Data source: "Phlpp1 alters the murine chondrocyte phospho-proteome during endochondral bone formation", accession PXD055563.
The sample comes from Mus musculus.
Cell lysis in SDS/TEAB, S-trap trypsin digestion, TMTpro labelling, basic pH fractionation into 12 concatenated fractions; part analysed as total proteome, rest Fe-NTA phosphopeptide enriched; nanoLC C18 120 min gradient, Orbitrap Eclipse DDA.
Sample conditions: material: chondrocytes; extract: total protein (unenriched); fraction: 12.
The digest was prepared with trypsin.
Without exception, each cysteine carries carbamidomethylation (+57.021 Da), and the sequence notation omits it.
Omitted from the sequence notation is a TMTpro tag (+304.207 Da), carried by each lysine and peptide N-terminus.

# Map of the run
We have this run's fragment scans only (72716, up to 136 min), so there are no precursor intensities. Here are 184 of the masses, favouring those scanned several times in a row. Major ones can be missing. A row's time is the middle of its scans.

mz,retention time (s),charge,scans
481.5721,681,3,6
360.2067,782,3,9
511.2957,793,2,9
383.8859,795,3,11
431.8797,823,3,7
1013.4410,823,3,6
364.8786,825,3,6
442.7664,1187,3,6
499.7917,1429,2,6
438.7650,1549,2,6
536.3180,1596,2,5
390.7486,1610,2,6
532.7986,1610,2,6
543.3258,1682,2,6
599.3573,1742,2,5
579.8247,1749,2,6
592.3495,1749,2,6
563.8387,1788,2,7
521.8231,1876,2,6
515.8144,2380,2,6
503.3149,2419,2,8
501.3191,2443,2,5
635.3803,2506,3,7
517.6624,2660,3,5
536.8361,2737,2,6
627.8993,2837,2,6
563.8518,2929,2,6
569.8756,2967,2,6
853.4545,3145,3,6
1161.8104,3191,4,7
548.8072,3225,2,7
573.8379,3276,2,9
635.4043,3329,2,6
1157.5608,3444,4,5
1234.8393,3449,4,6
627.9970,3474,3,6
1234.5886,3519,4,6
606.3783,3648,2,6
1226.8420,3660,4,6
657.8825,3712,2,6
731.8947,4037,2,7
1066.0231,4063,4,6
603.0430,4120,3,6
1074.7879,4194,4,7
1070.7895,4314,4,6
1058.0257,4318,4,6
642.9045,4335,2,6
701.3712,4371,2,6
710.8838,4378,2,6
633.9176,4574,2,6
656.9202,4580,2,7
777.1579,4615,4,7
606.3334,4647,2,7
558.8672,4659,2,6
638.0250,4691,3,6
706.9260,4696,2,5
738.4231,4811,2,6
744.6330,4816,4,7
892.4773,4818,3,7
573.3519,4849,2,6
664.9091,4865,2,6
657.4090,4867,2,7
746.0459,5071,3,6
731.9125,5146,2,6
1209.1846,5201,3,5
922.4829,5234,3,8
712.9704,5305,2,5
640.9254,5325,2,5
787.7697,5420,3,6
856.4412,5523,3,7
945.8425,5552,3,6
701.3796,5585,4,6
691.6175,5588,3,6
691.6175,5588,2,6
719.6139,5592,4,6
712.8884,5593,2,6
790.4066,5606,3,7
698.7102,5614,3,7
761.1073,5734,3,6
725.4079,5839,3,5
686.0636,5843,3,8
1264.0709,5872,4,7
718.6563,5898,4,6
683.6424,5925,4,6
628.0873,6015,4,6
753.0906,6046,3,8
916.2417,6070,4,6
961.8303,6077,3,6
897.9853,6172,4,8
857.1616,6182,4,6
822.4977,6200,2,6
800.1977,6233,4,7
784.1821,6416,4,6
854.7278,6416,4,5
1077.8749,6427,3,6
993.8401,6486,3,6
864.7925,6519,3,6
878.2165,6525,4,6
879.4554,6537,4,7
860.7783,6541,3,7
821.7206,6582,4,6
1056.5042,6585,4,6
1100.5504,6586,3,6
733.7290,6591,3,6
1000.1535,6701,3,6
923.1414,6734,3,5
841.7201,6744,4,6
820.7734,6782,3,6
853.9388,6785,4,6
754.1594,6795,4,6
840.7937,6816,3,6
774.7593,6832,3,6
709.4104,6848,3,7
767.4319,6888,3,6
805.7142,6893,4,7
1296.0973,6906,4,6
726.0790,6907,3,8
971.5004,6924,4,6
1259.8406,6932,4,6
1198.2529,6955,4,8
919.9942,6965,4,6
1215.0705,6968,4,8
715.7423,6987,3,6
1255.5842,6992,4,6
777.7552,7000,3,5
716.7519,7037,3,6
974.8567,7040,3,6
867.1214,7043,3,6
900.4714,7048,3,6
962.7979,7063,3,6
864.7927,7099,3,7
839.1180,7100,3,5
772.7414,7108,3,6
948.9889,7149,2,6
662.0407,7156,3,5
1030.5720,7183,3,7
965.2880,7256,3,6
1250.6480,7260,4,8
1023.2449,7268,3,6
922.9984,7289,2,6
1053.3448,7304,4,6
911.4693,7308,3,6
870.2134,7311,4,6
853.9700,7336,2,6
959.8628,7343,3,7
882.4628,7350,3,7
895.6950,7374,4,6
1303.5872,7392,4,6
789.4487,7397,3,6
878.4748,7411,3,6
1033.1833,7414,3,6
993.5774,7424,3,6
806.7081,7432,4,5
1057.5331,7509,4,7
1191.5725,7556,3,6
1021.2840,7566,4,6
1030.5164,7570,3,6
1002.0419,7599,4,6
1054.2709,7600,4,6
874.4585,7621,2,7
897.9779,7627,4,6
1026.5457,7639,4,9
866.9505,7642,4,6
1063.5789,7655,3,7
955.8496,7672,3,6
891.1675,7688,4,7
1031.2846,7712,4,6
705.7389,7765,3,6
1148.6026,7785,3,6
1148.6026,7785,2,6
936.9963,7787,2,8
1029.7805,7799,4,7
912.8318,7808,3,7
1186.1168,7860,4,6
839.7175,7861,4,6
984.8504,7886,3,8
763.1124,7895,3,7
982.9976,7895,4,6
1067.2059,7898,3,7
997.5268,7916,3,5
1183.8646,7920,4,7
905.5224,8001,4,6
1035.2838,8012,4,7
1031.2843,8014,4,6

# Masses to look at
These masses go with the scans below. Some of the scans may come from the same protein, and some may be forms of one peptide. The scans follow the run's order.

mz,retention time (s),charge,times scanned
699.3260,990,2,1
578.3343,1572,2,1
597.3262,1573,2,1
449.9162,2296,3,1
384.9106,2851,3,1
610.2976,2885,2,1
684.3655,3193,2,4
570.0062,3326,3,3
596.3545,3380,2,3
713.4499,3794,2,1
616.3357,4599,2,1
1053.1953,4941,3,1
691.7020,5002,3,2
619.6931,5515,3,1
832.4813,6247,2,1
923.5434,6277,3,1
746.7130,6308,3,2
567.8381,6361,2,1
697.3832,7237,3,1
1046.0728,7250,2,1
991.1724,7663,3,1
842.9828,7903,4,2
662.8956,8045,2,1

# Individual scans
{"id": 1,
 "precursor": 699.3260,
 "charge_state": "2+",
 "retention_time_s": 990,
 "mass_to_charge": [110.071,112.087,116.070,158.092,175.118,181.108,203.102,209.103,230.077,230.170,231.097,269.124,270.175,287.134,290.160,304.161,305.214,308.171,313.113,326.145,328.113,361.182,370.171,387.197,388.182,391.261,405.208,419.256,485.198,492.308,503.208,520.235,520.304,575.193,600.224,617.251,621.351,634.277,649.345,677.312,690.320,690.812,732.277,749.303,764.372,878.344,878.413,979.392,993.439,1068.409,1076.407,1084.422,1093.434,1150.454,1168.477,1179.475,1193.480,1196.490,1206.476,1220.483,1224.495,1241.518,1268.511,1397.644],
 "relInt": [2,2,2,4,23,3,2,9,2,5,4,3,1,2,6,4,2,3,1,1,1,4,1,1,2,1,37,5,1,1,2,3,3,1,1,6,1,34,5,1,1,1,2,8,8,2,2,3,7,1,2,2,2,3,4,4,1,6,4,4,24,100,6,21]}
What each peak is: 175.118: y1 +R, 304.161: y2 +E, 405.208: y3 +T, 520.235: y4 +D, 634.277: y5 +N, 749.303: y6 +D, 878.344: y7 +E, 979.392: y8 +T, 419.256: b1 +N, 520.304: b2 +T, 649.345: b3 +E, 764.372: b4 +D, 878.413: b5 +N, 993.439: b6 +D, 158.092: y1-NH3, 287.134: y2-NH3, 387.197: y3-H2O, 388.182: y3-NH3, 503.208: y4-NH3, 617.251: y5-NH3, 732.277: y6-NH3, 391.261: a1, 492.308: a2, 621.351: a3, 690.320: parent-H2O^2, 690.812: parent-NH3^2, 1397.644: parent, 203.102: int TE-CO, 230.077: int DN, 231.097: int TE, 112.087: Imm-R-NH3, 305.214: intact tag
Potential peptides:
- NTEDNDTER, confident, 99%
From: Biorientation of chromosomes in cell division protein 1-like 1 (Bod1l, E9Q6J5)

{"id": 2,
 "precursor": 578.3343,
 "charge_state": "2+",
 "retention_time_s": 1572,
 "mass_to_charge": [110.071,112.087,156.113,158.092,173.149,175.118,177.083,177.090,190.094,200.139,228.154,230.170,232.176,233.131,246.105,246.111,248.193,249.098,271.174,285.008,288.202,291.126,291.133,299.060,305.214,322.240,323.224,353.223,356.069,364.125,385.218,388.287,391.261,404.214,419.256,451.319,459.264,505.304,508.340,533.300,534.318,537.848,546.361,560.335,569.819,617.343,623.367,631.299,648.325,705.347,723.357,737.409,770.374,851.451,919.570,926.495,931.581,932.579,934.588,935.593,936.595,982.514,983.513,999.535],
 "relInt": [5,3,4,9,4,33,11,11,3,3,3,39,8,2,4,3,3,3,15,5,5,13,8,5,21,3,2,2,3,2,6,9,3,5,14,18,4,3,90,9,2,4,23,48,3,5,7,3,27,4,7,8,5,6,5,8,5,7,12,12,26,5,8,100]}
What each peak is: 451.319: y1 +K, 508.340: y2 +G, 623.367: y3 +D, 737.409: y5 +GG, 419.256: b2 +GG, 533.300: b4 +GG, 648.325: b5 +D, 705.347: b6 +G, 391.261: a2, 505.304: a4, 569.819: parent-NH3^2, 305.214: intact tag
Potential peptides:
- GGGGDGK, probable, 85%
From: Gap junction gamma-2 protein (Gjc2, Q8BQU6)

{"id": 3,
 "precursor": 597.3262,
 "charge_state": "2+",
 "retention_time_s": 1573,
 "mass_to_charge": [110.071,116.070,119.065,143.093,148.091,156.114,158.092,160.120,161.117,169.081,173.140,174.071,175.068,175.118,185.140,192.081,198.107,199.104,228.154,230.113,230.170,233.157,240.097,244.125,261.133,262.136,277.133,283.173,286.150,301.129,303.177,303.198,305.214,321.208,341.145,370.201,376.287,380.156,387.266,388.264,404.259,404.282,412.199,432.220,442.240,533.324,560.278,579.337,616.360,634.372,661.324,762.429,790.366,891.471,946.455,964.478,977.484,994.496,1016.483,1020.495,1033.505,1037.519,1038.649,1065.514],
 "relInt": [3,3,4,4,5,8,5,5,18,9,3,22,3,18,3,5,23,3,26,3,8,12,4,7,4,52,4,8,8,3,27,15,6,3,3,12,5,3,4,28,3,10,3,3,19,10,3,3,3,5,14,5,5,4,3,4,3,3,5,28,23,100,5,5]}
What each peak is: 175.118: y1 +R, 303.177: y2 +Q, 432.220: y3 +E, 560.278: y4 +Q, 661.324: y5 +T, 790.366: y6 +E, 404.282: b1 +V, 533.324: b2 +E, 634.372: b3 +T, 762.429: b4 +Q, 891.471: b5 +E, 158.092: y1-NH3, 286.150: y2-NH3, 616.360: b3-H2O, 376.287: a1, 305.214: intact tag
Potential peptides:
- VETQEQR, confident, 99%
From: Biorientation of chromosomes in cell division protein 1-like 1 (Bod1l, E9Q6J5)

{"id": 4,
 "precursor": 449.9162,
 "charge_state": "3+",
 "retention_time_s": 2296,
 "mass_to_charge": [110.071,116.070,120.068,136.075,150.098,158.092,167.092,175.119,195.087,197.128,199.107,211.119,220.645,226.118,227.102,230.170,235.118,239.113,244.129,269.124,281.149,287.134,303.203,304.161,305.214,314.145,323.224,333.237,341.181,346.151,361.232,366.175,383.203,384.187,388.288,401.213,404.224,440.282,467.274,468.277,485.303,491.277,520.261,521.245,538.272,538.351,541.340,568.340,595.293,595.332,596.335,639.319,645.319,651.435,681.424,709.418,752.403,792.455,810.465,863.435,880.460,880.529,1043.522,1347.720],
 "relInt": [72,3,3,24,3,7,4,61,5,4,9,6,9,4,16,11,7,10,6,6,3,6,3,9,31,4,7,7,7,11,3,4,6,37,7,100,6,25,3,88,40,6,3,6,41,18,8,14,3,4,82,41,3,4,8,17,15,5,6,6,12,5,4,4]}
What each peak is: 175.119: y1 +R, 304.161: y2 +E, 401.213: y3 +P, 538.272: y4 +H, 639.319: y5 +T, 752.403: y6 +I, 880.460: y7 +Q, 468.277: b1 +Y, 596.335: b2 +Q, 709.418: b3 +I, 810.465: b4 +T, 158.092: y1-NH3, 287.134: y2-NH3, 383.203: y3-H2O, 384.187: y3-NH3, 520.261: y4-H2O, 521.245: y4-NH3, 863.435: y7-NH3, 792.455: b4-H2O, 440.282: a1, 568.340: a2, 681.424: a3, 199.107: int PE-CO, 211.119: int TH-CO, 227.102: int PE, 235.118: int HP, 239.113: int TH, 110.071: Imm-H, 136.075: Imm-Y, 305.214: intact tag
Potential peptides:
- YQITHPER, confident, 99%
From: Mannose-1-phosphate guanylyltransferase regulatory subunit alpha (Gmppa, Q922H4)

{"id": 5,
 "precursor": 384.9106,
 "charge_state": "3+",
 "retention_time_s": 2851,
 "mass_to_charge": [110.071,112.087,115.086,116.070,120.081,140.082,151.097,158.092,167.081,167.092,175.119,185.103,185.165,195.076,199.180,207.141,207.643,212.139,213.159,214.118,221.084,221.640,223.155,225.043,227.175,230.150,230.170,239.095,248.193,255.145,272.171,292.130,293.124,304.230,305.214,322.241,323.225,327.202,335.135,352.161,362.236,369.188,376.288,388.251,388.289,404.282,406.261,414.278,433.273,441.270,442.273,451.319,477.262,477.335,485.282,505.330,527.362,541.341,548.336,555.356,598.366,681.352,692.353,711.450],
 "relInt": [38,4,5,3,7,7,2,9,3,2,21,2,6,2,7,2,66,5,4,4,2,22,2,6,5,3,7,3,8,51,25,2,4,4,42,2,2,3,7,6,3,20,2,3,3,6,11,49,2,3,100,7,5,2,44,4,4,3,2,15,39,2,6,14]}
What each peak is: 175.119: y1 +R, 272.171: y2 +P, 485.282: y4 +VN, 598.366: y5 +L, 711.450: y6 +L, 442.273: b1 +H, 221.640: b1^2, 555.356: b2 +L, 158.092: y1-NH3, 255.145: y2-NH3, 369.188: y3-NH3, 414.278: a1, 527.362: a2, 185.165: int LV-CO, 199.180: int LL-CO, 213.159: int LV, 214.118: int VN, 227.175: int LL, 327.202: int LVN, 110.071: Imm-H, 112.087: Imm-R-NH3, 305.214: intact tag
Potential peptides:
- HLLVNPR, probable, 95%
From: Actin-related protein 10 (Actr10, Q9QZB7)

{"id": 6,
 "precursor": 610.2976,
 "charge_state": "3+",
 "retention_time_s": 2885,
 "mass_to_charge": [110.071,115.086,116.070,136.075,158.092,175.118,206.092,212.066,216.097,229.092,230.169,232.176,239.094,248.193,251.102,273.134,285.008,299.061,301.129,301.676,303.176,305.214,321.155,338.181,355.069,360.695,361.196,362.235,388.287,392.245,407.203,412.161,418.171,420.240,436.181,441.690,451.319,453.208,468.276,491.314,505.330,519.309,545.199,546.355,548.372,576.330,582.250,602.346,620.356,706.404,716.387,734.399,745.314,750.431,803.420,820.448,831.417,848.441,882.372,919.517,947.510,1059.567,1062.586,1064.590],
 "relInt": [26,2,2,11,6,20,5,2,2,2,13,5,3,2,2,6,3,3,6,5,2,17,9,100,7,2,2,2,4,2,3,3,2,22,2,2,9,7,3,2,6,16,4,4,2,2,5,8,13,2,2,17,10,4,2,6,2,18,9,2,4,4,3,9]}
What each peak is: 175.118: y1 +R, 338.181: y2 +Y, 453.208: y3 +N(deam), 582.250: y4 +E, 745.314: y5 +Y, 882.372: y6 +H, 441.690: y6^2, 420.240: b1 +D, 519.309: b2 +V, 620.356: b3 +T, 734.399: b4 +N, 848.441: b5 +N, 947.510: b6 +V, 158.092: y1-NH3, 321.155: y2-NH3, 436.181: y3-NH3, 602.346: b3-H2O, 716.387: b4-H2O, 831.417: b5-NH3, 392.245: a1, 491.314: a2, 706.404: a4, 820.448: a5, 919.517: a6, 216.097: int TN, 229.092: int NN, 273.134: int HY-CO, 301.129: int HY, 545.199: int HYEN(deam), 110.071: Imm-H, 136.075: Imm-Y, 305.214: intact tag
Potential peptides:
- DVTNNVHYEN(deam)YR, confident, 99%
From: Septin-7 (Septin7, O55131)

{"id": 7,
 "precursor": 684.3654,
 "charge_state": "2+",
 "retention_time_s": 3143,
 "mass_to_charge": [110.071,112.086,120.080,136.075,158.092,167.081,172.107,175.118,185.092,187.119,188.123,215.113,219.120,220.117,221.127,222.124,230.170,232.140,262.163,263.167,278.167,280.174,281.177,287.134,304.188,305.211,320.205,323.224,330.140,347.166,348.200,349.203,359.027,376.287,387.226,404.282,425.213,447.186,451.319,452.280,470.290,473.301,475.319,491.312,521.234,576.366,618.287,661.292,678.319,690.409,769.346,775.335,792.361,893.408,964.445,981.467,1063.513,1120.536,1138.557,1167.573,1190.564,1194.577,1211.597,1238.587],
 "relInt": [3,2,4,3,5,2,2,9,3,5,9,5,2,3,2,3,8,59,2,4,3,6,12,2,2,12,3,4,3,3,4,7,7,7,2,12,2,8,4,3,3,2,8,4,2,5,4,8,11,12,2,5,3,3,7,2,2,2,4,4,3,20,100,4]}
What each peak is: 175.118: y1 +R, 232.140: y2 +G, 347.166: y3 +D, 678.319: y6 +PSF, 792.361: y7 +N, 893.408: y8 +T, 964.445: y9 +A, 404.282: b1 +V, 475.319: b2 +A, 576.366: b3 +T, 690.409: b4 +N, 158.092: y1-NH3, 215.113: y2-NH3, 330.140: y3-NH3, 661.292: y6-NH3, 775.335: y7-NH3, 376.287: a1, 287.134: int ATN, 447.186: int PSFD, 112.086: Imm-R-NH3, 120.080: Imm-F, 305.211: intact tag
Potential peptides:
- VATNPSFDGR, confident, 99%
From: Atlastin-2 (Atl2, Q6PA06)

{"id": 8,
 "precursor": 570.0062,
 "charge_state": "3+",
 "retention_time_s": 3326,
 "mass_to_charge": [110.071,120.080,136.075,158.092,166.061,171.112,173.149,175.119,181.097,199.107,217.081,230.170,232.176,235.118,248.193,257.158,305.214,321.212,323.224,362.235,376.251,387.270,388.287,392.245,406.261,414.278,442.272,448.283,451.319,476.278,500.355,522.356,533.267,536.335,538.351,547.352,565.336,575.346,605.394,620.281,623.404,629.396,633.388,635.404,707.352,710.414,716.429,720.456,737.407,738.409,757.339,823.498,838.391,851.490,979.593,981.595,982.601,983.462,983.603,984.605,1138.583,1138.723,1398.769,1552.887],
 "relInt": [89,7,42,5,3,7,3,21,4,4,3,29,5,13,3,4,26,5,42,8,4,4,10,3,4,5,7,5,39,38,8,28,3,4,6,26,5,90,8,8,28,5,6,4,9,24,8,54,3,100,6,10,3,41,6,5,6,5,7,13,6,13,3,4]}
What each peak is: 451.319: y1 +K, 522.356: y2 +A, 623.404: y3 +T, 720.456: y4 +P, 362.235: b1 +G, 476.278: b2 +N, 575.346: b3 +V, 738.409: b4 +Y, 851.490: b5 +I, 605.394: y3-H2O, 448.283: a2, 547.352: a3, 710.414: a4, 823.498: a5, 171.112: int PT-CO, 181.097: int PT-H2O, 199.107: int PT, 235.118: int HP, 110.071: Imm-H, 136.075: Imm-Y, 305.214: intact tag
Potential peptides:
- GNVYIHPTAK, confident, 99%
From: Mannose-1-phosphate guanylyltransferase regulatory subunit alpha (Gmppa, Q922H4)

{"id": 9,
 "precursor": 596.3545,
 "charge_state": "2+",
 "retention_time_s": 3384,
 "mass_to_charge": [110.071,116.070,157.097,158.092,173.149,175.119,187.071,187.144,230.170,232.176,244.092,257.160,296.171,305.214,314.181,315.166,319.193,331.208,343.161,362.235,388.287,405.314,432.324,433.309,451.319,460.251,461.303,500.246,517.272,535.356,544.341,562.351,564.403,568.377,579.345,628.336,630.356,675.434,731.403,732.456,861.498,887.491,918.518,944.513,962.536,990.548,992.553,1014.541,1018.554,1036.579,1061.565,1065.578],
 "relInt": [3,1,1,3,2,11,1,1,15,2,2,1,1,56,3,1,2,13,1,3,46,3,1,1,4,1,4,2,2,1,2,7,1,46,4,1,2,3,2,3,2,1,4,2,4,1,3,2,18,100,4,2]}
What each peak is: 175.119: y1 +R, 331.208: y3 +GV, 460.251: y4 +E, 517.272: y5 +G, 630.356: y6 +I, 731.403: y7 +T, 362.235: b1 +G, 461.303: b2 +V, 562.351: b3 +T, 675.434: b4 +I, 732.456: b5 +G, 861.498: b6 +E, 918.518: b7 +G, 158.092: y1-NH3, 257.160: y2-NH3, 314.181: y3-NH3, 500.246: y5-NH3, 544.341: b3-H2O, 433.309: a2, 305.214: intact tag
Potential peptides:
- GVTIGEGVR, confident, 99%
From: Mannose-1-phosphate guanylyltransferase regulatory subunit alpha (Gmppa, Q922H4)

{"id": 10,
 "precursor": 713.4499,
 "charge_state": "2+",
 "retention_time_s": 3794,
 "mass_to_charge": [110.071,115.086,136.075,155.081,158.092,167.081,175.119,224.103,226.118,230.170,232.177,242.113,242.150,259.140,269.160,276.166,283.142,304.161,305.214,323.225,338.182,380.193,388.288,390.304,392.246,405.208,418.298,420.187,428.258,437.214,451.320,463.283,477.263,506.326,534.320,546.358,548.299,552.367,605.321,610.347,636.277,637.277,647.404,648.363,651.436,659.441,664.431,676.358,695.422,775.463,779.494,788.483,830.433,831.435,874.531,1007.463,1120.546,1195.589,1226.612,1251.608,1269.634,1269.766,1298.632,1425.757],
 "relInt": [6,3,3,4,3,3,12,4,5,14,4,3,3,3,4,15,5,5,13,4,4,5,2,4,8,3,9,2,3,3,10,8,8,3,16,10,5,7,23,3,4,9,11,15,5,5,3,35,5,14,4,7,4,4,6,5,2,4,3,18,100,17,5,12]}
What each peak is: 451.320: y1 +K, 552.367: y2 +T, 651.436: y3 +V, 779.494: y4 +Q, 392.246: b1 +S, 463.283: b2 +A, 534.320: b3 +A, 647.404: b4 +L, 775.463: b5 +Q, 874.531: b6 +V, 506.326: a3, 305.214: intact tag
Potential peptides:
- SAALQVTK, confident, 99%
From: Papillary Renal Cell carcinoma (Translocation-associated) (Prcc, Q9EQC8)
Further peaks fit a co-eluting peptide: LQLEACETR (2+), giving 175.119: y1, 276.166: y2, 405.208: y3, 546.358: b2, 636.277: y5, 659.441: b3, 788.483: b4

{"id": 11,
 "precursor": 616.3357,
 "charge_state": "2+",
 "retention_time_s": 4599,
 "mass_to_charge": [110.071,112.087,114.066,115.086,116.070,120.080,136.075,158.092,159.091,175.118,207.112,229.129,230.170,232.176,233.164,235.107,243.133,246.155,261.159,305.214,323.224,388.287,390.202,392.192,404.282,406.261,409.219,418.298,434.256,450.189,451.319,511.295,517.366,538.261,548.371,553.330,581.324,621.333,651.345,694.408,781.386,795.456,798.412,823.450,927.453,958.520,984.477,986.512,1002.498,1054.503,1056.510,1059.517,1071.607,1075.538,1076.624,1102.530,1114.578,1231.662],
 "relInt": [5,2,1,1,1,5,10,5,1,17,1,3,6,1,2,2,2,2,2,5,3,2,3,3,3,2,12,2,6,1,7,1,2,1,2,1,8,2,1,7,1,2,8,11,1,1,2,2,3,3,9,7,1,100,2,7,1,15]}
What each peak is: 175.118: y1 +R, 246.155: y2 +A, 409.219: y3 +Y, 538.261: y4 +E, 651.345: y5 +L, 798.412: y6 +F, 434.256: b1 +E, 581.324: b2 +F, 694.408: b3 +L, 823.450: b4 +E, 986.512: b5 +Y, 158.092: y1-NH3, 229.129: y2-NH3, 392.192: y3-NH3, 781.386: y6-NH3, 406.261: a1, 553.330: a2, 795.456: a4, 958.520: a5, 1231.662: parent, 390.202: int FLE, 112.087: Imm-R-NH3, 120.080: Imm-F, 136.075: Imm-Y, 305.214: intact tag
Potential peptides:
- EFLEYAR, confident, 99%
From: Large ribosomal subunit protein mL45 (Mrpl45, Q9D0Q7)

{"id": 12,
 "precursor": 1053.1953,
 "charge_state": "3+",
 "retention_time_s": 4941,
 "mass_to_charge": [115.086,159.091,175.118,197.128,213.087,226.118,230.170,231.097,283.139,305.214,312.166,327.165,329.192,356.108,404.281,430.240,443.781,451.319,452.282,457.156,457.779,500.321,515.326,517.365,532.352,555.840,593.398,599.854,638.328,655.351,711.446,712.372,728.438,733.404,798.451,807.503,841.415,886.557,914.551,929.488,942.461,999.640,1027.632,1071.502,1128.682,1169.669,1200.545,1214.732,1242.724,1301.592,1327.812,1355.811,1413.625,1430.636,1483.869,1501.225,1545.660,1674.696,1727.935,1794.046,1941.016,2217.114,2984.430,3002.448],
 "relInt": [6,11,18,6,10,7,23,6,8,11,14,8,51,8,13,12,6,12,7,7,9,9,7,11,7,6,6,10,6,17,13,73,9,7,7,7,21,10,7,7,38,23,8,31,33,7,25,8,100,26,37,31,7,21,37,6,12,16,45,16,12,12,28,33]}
What each peak is: 175.118: y1 +R, 329.192: y3 +PG, 430.240: y4 +T, 655.351: y6 +PQ, 712.372: y7 +G, 841.415: y8 +E, 942.461: y9 +T, 1071.502: y10 +E, 1200.545: y11 +E, 1301.592: y12 +T, 1430.636: y13 +E, 1545.660: y14 +D, 1674.696: y15 +E, 532.352: b2 +AR, 914.551: b5 +PVW, 457.779: b5^2, 1027.632: b6 +I, 1128.682: b7 +T, 1242.724: b8 +N, 1355.811: b9 +L, 1483.869: b10 +Q, 1727.935: b12 +ED, 312.166: y3-NH3, 638.328: y6-NH3, 515.326: b2-NH3, 711.446: b4-NH3, 555.840: b7-H2O^2, 798.451: b11-NH3^2, 886.557: a5, 999.640: a6, 1214.732: a8, 1327.812: a9, 197.128: int PV, 213.087: int ET-H2O, 226.118: int PQ, 231.097: int ET, 283.139: int GPQ, 327.165: int PQT, 159.091: Imm-W, 305.214: intact tag
Potential peptides:
- ARPVWITNLQEDETEETEGPQTPGR, confident, 99%
From: WD repeat-containing protein 53 (Wdr53, Q9DB94)

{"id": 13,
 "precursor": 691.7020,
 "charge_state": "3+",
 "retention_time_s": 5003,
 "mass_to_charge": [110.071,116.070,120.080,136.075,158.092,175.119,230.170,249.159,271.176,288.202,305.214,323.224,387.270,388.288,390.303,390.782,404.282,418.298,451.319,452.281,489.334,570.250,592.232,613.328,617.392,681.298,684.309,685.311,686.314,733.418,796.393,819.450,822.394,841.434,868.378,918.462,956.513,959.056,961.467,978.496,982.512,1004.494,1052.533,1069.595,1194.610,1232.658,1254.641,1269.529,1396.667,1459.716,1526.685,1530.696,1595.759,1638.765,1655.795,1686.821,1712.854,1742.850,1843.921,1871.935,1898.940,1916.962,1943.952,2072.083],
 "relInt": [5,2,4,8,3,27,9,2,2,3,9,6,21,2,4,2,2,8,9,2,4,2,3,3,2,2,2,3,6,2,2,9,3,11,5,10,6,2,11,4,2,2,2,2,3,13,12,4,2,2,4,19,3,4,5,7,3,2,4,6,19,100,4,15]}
What each peak is: 175.119: y1 +R, 288.202: y2 +L, 387.270: y3 +V, 956.513: y8, 1069.595: y9 +I, 1232.658: y10 +Y, 1655.795: y14, 418.298: b1 +I, 489.334: b2 +A, 617.392: b3 +Q, 841.434: b5 +SD(na), 1004.494: b6 +Y, 1686.821: b12, 158.092: y1-NH3, 271.176: y2-NH3, 613.328: y5-NH3, 1638.765: y14-NH3, 390.303: a1, 570.250: int PTQQD, 136.075: Imm-Y, 305.214: intact tag
Potential peptides:
- IAQSDYIPTQQDVLR and a sodium ion in place of a proton (+21.982 Da), position not fixed by the fragments, probable, 90%
From: Guanine nucleotide-binding protein G(i) subunit alpha-2 (Gnai2, P08752)

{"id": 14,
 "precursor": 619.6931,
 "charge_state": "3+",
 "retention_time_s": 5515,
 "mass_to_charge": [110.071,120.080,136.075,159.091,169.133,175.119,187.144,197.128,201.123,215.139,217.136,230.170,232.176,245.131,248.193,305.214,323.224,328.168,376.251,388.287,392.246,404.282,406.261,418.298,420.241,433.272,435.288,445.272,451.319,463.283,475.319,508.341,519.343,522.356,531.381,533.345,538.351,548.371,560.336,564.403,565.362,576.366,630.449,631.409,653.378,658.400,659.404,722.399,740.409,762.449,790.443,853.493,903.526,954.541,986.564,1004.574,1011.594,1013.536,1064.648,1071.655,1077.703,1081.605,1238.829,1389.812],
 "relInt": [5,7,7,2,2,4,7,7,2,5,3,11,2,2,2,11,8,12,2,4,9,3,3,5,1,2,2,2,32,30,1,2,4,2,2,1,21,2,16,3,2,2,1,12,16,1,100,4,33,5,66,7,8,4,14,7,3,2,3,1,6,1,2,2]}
What each peak is: 451.319: y1 +K, 538.351: y2 +S, 653.378: y3 +D, 740.409: y4 +S, 853.493: y5 +L, 954.541: y6 +T, 392.246: b1 +S, 463.283: b2 +A, 560.336: b3 +P, 659.404: b4 +V, 790.443: b5 +M, 903.526: b6 +L, 1004.574: b7 +T, 722.399: y4-H2O, 445.272: b2-H2O, 986.564: b7-H2O, 435.288: a2, 631.409: a4, 762.449: a5, 169.133: int PV-CO, 187.144: int LT-CO, 197.128: int PV, 201.123: int LS, 215.139: int LT, 217.136: int ML-CO, 245.131: int ML, 328.168: int PVM, 305.214: intact tag
Potential peptides:
- SAPVMLTLSDSK, confident, 99%
From: Retinoblastoma-binding protein 5 (Rbbp5, Q8BX09)

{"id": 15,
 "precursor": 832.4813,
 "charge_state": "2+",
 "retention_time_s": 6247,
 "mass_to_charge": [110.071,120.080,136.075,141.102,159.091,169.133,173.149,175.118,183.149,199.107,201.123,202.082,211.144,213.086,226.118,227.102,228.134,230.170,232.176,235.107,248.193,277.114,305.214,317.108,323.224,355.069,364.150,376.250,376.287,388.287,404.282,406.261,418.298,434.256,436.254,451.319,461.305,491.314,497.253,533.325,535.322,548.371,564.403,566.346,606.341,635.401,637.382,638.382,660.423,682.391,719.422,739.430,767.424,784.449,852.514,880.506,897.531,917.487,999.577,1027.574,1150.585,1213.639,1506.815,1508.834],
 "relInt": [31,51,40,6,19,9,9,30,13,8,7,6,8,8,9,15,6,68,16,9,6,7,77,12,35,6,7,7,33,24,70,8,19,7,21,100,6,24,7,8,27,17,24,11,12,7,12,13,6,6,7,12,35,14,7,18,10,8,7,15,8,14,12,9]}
What each peak is: 451.319: y1 +K, 566.346: y2 +D, 637.382: y3 +A, 784.449: y4 +F, 897.531: y5 +L, 404.282: b1 +V, 491.314: b2 +S, 638.382: b3 +F, 767.424: b4 +E, 880.506: b5 +L, 1027.574: b6 +F, 1213.639: b8 +AD, 376.287: a1, 739.430: a4, 852.514: a5, 999.577: a6, 364.150: int SFE, 120.080: Imm-F, 305.214: intact tag
Potential peptides:
- VSFELFADK, confident, 99%
From: Peptidyl-prolyl cis-trans isomerase A (Ppia, P17742)

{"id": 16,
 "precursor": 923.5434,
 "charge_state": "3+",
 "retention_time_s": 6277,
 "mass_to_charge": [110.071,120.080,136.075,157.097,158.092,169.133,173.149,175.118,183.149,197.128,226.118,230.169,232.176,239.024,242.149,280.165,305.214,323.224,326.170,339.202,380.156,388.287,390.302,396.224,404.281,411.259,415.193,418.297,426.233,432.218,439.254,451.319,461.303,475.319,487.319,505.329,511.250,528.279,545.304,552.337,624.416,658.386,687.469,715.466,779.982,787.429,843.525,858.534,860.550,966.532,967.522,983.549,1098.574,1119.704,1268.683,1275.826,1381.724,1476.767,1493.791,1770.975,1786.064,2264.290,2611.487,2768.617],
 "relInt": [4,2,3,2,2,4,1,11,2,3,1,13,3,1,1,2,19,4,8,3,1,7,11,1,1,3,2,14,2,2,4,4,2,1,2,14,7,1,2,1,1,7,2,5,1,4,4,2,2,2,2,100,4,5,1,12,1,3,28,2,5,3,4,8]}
What each peak is: 175.118: y1 +R, 432.218: y3 +QE, 545.304: y4 +L, 658.386: y5 +I, 787.429: y6 +E, 983.549: y8 +PV, 1098.574: y9 +D, 1268.683: y11 +GL, 1493.791: y13 +PQ, 2264.290: y17, 418.297: b1 +I, 505.329: b2 +S, 715.466: b4 +PI, 843.525: b5 +Q, 1275.826: b6 +K, 1786.064: b11, 158.092: y1-NH3, 415.193: y3-NH3, 528.279: y4-NH3, 966.532: y8-NH3, 1476.767: y13-NH3, 487.319: b2-H2O, 390.302: a1, 687.469: a4, 2768.617: parent, 169.133: int PV-CO, 197.128: int PV, 226.118: int PQ, 242.149: int IQ, 326.170: int LDP, 339.202: int PIQ, 396.224: int PQGL, 426.233: int SPIQ, 439.254: int PVEI, 511.250: int PQGLD, 552.337: int PVEIL, 305.214: intact tag
Potential peptides:
- ISPIQKPQGLDPVEILQER, confident, 99%
From: SWI/SNF-related matrix-associated actin-dependent regulator of chromatin subfamily A member 2 (Smarca2, Q6DIC0)

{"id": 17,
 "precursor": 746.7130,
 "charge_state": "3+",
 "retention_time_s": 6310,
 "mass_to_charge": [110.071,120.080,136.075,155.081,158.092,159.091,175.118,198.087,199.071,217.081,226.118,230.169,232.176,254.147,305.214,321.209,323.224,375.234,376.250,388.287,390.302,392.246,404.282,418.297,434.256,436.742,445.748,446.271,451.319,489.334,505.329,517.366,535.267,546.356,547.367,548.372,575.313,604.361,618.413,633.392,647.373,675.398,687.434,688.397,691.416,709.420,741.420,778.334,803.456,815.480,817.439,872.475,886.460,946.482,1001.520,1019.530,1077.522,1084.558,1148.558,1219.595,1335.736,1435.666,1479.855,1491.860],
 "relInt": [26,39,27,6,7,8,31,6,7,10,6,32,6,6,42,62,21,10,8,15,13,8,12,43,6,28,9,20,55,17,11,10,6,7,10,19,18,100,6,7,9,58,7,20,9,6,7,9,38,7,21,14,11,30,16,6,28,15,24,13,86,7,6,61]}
What each peak is: 175.118: y1 +R, 375.234: y3 +TV, 446.271: y4 +A, 575.313: y5 +E, 688.397: y6 +I, 817.439: y7 +E, 946.482: y8 +E, 1077.522: y9 +M, 1148.558: y10 +A, 1219.595: y11 +A, 1435.666: y13 +SE, 418.297: b1 +L, 489.334: b2 +A, 604.361: b3 +D, 675.398: b4 +A, 803.456: b5 +Q, 1019.530: b7 +SE, 158.092: y1-NH3, 872.475: b6-H2O, 1001.520: b7-H2O, 390.302: a1, 199.071: int SE-H2O, 217.081: int SE, 305.214: intact tag
Potential peptides:
- LADAQSEAAMEEIEATVR, confident, 99%
From: Iron-sulfur cluster co-chaperone protein HscB (Hscb, Q8K3A0)

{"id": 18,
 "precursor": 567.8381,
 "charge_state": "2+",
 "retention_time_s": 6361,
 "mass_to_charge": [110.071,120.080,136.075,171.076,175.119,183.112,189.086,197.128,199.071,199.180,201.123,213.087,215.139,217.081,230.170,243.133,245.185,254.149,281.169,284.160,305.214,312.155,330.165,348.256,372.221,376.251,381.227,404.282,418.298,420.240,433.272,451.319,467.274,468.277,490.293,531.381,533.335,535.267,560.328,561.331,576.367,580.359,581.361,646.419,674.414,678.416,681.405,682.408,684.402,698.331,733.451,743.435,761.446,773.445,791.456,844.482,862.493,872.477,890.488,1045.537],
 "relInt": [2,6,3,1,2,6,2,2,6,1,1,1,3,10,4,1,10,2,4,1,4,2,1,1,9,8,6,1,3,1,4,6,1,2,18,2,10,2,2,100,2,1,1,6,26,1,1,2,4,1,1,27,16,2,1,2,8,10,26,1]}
What each peak is: 245.185: y2 +LL, 376.251: b1 +A, 433.272: b2 +G, 490.293: b3 +G, 561.331: b4 +A, 674.414: b5 +I, 761.446: b6 +S, 890.488: b7 +E, 743.435: b6-H2O, 872.477: b7-H2O, 348.256: a1, 533.335: a4, 646.419: a5, 733.451: a6, 862.493: a7, 183.112: int IS-H2O, 189.086: int SE-CO, 199.071: int SE-H2O, 201.123: int IS, 215.139: int EL-CO, 217.081: int SE, 243.133: int EL, 312.155: int ISE-H2O, 330.165: int ISE, 305.214: intact tag
Potential peptides:
- AGGAISELL, confident, 99%
From: Retinoblastoma-binding protein 5 (Rbbp5, Q8BX09)

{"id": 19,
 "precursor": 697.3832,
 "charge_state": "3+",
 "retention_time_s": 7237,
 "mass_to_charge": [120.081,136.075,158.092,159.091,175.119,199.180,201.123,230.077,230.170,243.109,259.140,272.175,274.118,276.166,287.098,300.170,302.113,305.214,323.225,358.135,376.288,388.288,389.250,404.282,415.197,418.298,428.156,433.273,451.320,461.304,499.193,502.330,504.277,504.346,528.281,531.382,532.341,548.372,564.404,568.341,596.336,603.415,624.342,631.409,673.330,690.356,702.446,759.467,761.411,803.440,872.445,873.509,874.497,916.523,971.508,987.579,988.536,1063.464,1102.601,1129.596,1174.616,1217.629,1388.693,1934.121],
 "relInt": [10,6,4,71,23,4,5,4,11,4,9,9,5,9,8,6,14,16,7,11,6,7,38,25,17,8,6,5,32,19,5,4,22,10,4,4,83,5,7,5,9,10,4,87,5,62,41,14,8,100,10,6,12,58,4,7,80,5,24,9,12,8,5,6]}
What each peak is: 175.119: y1 +R, 276.166: y2 +T, 389.250: y3 +I, 504.277: y4 +D, 690.356: y5 +W, 803.440: y6 +I, 916.523: y7 +I, 1102.601: y8 +W, 1217.629: y9 +D, 1388.693: y11 +GN, 404.282: b1 +V, 461.304: b2 +G, 532.341: b3 +A, 631.409: b4 +V, 702.446: b5 +A, 759.467: b6 +G, 873.509: b7 +N, 988.536: b8 +D, 1174.616: b9 +W, 158.092: y1-NH3, 259.140: y2-NH3, 673.330: y5-NH3, 971.508: b8-NH3, 376.288: a1, 504.346: a3, 603.415: a4, 230.077: int ND, 243.109: int AGN, 272.175: int WI-CO, 274.118: int DW-CO, 287.098: int GND, 300.170: int WI, 302.113: int DW, 358.135: int AGND, 415.197: int DWI, 528.281: int DWII, 159.091: Imm-W, 305.214: intact tag
Potential peptides:
- VGAVAGNDWIIWDITR, confident, 99%
From: Nucleoporin Nup37 (Nup37, Q9CWU9)

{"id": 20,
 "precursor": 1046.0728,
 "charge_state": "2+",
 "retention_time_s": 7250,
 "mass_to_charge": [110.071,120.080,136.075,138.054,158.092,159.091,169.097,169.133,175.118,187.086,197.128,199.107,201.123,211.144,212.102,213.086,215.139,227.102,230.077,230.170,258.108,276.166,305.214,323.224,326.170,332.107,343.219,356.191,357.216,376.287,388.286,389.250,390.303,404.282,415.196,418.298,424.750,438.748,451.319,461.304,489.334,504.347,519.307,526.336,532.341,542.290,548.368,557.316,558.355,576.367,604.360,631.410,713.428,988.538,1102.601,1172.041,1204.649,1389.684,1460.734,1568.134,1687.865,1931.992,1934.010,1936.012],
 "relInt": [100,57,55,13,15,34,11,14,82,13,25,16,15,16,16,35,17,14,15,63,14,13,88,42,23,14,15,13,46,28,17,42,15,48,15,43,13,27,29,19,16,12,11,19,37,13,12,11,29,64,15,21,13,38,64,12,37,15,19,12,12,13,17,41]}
What each peak is: 175.118: y1 +R, 276.166: y2 +T, 389.250: y3 +I, 1102.601: y8, 404.282: b1 +V, 461.304: b2 +G, 532.341: b3 +A, 631.410: b4 +V, 988.538: b8, 158.092: y1-NH3, 376.287: a1, 504.347: a3, 415.196: int DWI, 159.091: Imm-W, 305.214: intact tag
Potential peptides:
- VGAVAGNDWIIWDITR isolated at M+1, confident, 99%
From: Nucleoporin Nup37 (Nup37, Q9CWU9)

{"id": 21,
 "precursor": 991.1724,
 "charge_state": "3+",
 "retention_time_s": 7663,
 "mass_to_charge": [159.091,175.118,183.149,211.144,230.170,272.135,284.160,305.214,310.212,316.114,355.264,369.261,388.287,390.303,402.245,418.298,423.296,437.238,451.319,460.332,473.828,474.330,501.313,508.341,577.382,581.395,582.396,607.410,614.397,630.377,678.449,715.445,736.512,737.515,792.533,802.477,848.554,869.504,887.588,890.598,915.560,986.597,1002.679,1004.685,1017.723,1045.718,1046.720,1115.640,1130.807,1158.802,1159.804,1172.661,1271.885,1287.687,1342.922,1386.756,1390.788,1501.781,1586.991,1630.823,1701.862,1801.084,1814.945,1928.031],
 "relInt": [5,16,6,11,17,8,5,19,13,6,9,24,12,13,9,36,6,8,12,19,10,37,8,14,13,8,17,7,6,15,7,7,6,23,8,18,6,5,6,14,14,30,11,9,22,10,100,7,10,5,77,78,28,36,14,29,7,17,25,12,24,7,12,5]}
What each peak is: 451.319: y1 +K, 508.341: y2 +G, 607.410: y3 +V, 869.504: y5 +FD, 418.298: b1 +I, 630.377: b3 +PD, 390.303: a1, 159.091: Imm-W, 305.214: intact tag
Potential peptides:
- IPDWCSLNNPPLEMMFDVGK, probable, 90%
From: Actin-related protein 10 (Actr10, Q9QZB7)
Further peaks fit a co-eluting peptide: KPLVIIAEDVDGEALSTLVLNR (3+), giving 175.118: y1, 402.245: y3, 501.313: y4, 614.397: y5, 715.445: y6, 802.477: y7, 915.560: y8, 986.597: y9, 1046.720: b4, 1115.640: y10, 1159.804: b5, 1172.661: y11, 1287.687: y12, 1386.756: y13, 1501.781: y14, 1630.823: y15, 1701.862: y16, 1814.945: y17, 1928.031: y18

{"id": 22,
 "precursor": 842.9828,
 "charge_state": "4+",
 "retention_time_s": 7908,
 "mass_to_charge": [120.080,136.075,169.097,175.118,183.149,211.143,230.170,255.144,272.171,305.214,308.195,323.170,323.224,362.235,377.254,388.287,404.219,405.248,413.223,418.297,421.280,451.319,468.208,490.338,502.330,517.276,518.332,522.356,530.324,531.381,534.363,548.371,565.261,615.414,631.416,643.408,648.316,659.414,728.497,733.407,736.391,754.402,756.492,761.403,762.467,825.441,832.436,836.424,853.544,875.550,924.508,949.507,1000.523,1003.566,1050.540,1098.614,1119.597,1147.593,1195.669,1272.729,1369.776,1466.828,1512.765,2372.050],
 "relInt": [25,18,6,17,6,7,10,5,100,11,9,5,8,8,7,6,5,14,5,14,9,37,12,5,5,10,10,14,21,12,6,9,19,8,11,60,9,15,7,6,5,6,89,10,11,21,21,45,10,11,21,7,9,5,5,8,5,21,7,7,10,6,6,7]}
What each peak is: 175.118: y1 +R, 272.171: y2 +P, 836.424: y8, 949.507: y9 +L, 1272.729: y12 +PLL, 1369.776: y13 +P, 1466.828: y14 +P, 362.235: b1 +G, 530.324: b3 +PA, 643.408: b4 +L, 756.492: b5 +L, 853.544: b6 +P, 255.144: y2-NH3, 502.330: a3, 615.414: a4, 728.497: a5, 169.097: int PA, 183.149: int LP-CO, 211.143: int LP, 308.195: int LPP, 323.170: int PPQ, 405.248: int LPPP, 413.223: int MLAP, 421.280: int LLPP, 468.208: int PPTGD, 517.276: int PPPPQ, 518.332: int PPPLL, 534.363: int PPLLL, 565.261: int PPPTGD, 631.416: int PPPLLL, 648.316: int PPPPQM, 120.080: Imm-F, 305.214: intact tag
Potential peptides:
- GPALLPPPPQMLAPAFPPPLLLPPPTGDPR, probable, 90%
From: Papillary Renal Cell carcinoma (Translocation-associated) (Prcc, Q9EQC8)

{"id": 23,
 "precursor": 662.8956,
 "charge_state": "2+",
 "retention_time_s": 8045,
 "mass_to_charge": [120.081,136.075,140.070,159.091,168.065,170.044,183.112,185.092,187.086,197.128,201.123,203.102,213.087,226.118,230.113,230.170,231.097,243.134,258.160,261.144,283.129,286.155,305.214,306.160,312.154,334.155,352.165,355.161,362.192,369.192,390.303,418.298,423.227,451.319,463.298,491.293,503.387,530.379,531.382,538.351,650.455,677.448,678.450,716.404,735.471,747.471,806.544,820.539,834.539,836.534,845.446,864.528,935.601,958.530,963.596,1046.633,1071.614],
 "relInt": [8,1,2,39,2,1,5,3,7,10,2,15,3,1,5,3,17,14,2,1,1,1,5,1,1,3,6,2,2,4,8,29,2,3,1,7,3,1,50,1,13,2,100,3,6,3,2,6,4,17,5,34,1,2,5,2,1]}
What each peak is: 261.144: y2 +EI, 362.192: y3 +T, 418.298: b1 +L, 531.382: b2 +L, 678.450: b3 +F, 864.528: b4 +W, 963.596: b5 +V, 243.134: y2-H2O, 1046.633: b6-H2O, 390.303: a1, 503.387: a2, 650.455: a3, 836.534: a4, 935.601: a5, 183.112: int VT-H2O, 201.123: int VT, 203.102: int TE-CO, 213.087: int TE-H2O, 231.097: int TE, 258.160: int WV-CO, 286.155: int WV, 306.160: int FW-CO, 334.155: int FW, 120.081: Imm-F, 159.091: Imm-W, 305.214: intact tag
Potential peptides:
- LLFWVTEI, confident, 98%
From: Nucleoporin Nup37 (Nup37, Q9CWU9)

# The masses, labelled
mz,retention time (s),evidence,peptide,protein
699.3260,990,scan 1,NTEDNDTER,Bod1l
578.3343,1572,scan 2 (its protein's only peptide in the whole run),GGGGDGK,Gjc2 (rests on one peptide)
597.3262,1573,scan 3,VETQEQR,Bod1l
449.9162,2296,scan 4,YQITHPER,Gmppa
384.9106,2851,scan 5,HLLVNPR,Actr10
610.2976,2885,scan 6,DVTNNVHYEN(deam)YR,Septin7
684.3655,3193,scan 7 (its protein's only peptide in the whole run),VATNPSFDGR,Atl2 (rests on one peptide)
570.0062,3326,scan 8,GNVYIHPTAK,Gmppa
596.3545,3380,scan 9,GVTIGEGVR,Gmppa
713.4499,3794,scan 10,SAALQVTK,Prcc
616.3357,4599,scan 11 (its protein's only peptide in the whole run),EFLEYAR,Mrpl45 (rests on one peptide)
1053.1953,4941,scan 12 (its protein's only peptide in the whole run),ARPVWITNLQEDETEETEGPQTPGR,Wdr53 (rests on one peptide)
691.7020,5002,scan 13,IAQSDYIPTQQDVLR with a sodium ion in place of a proton (+21.982 Da) (unlocalised),Gnai2
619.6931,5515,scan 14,SAPVMLTLSDSK,Rbbp5
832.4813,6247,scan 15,VSFELFADK,Ppia
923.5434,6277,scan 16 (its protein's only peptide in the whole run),ISPIQKPQGLDPVEILQER,Smarca2 (rests on one peptide)
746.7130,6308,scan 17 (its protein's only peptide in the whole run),LADAQSEAAMEEIEATVR,Hscb (rests on one peptide)
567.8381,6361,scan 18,AGGAISELL,Rbbp5
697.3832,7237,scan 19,VGAVAGNDWIIWDITR,Nup37
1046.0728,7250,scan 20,VGAVAGNDWIIWDITR isolated at M+1,Nup37
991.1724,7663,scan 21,IPDWCSLNNPPLEMMFDVGK,Actr10
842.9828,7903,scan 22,GPALLPPPPQMLAPAFPPPLLLPPPTGDPR,Prcc
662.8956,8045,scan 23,LLFWVTEI,Nup37

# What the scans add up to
- Scans 1 and 3: 2 peptides of Biorientation of chromosomes in cell division protein 1-like 1 (Bod1l, E9Q6J5). These scans cover residues 940-948 and 1721-1727 of its 3032 residues.
- Scans 4, 8 and 9: 3 peptides of Mannose-1-phosphate guanylyltransferase regulatory subunit alpha (Gmppa, Q922H4). These scans cover residues 265-272, 285-294 and 310-318 of its 420 residues.
- Scans 5 and 21: 2 peptides of Actin-related protein 10 (Actr10, Q9QZB7). These scans cover residues 79-85 and 384-403 of its 417 residues.
- Scans 10 and 22: 2 peptides of Papillary Renal Cell carcinoma (Translocation-associated) (Prcc, Q9EQC8). These scans cover residues 49-78 and 251-258 of its 491 residues.
- Scans 14 and 18: 2 peptides of Retinoblastoma-binding protein 5 (Rbbp5, Q8BX09). These scans cover residues 130-141 and 530-538 of its 538 residues.
- Scans 19, 20 and 23: 2 peptides of Nucleoporin Nup37 (Nup37, Q9CWU9). These scans cover residues 224-239 and 319-326 of its 326 residues.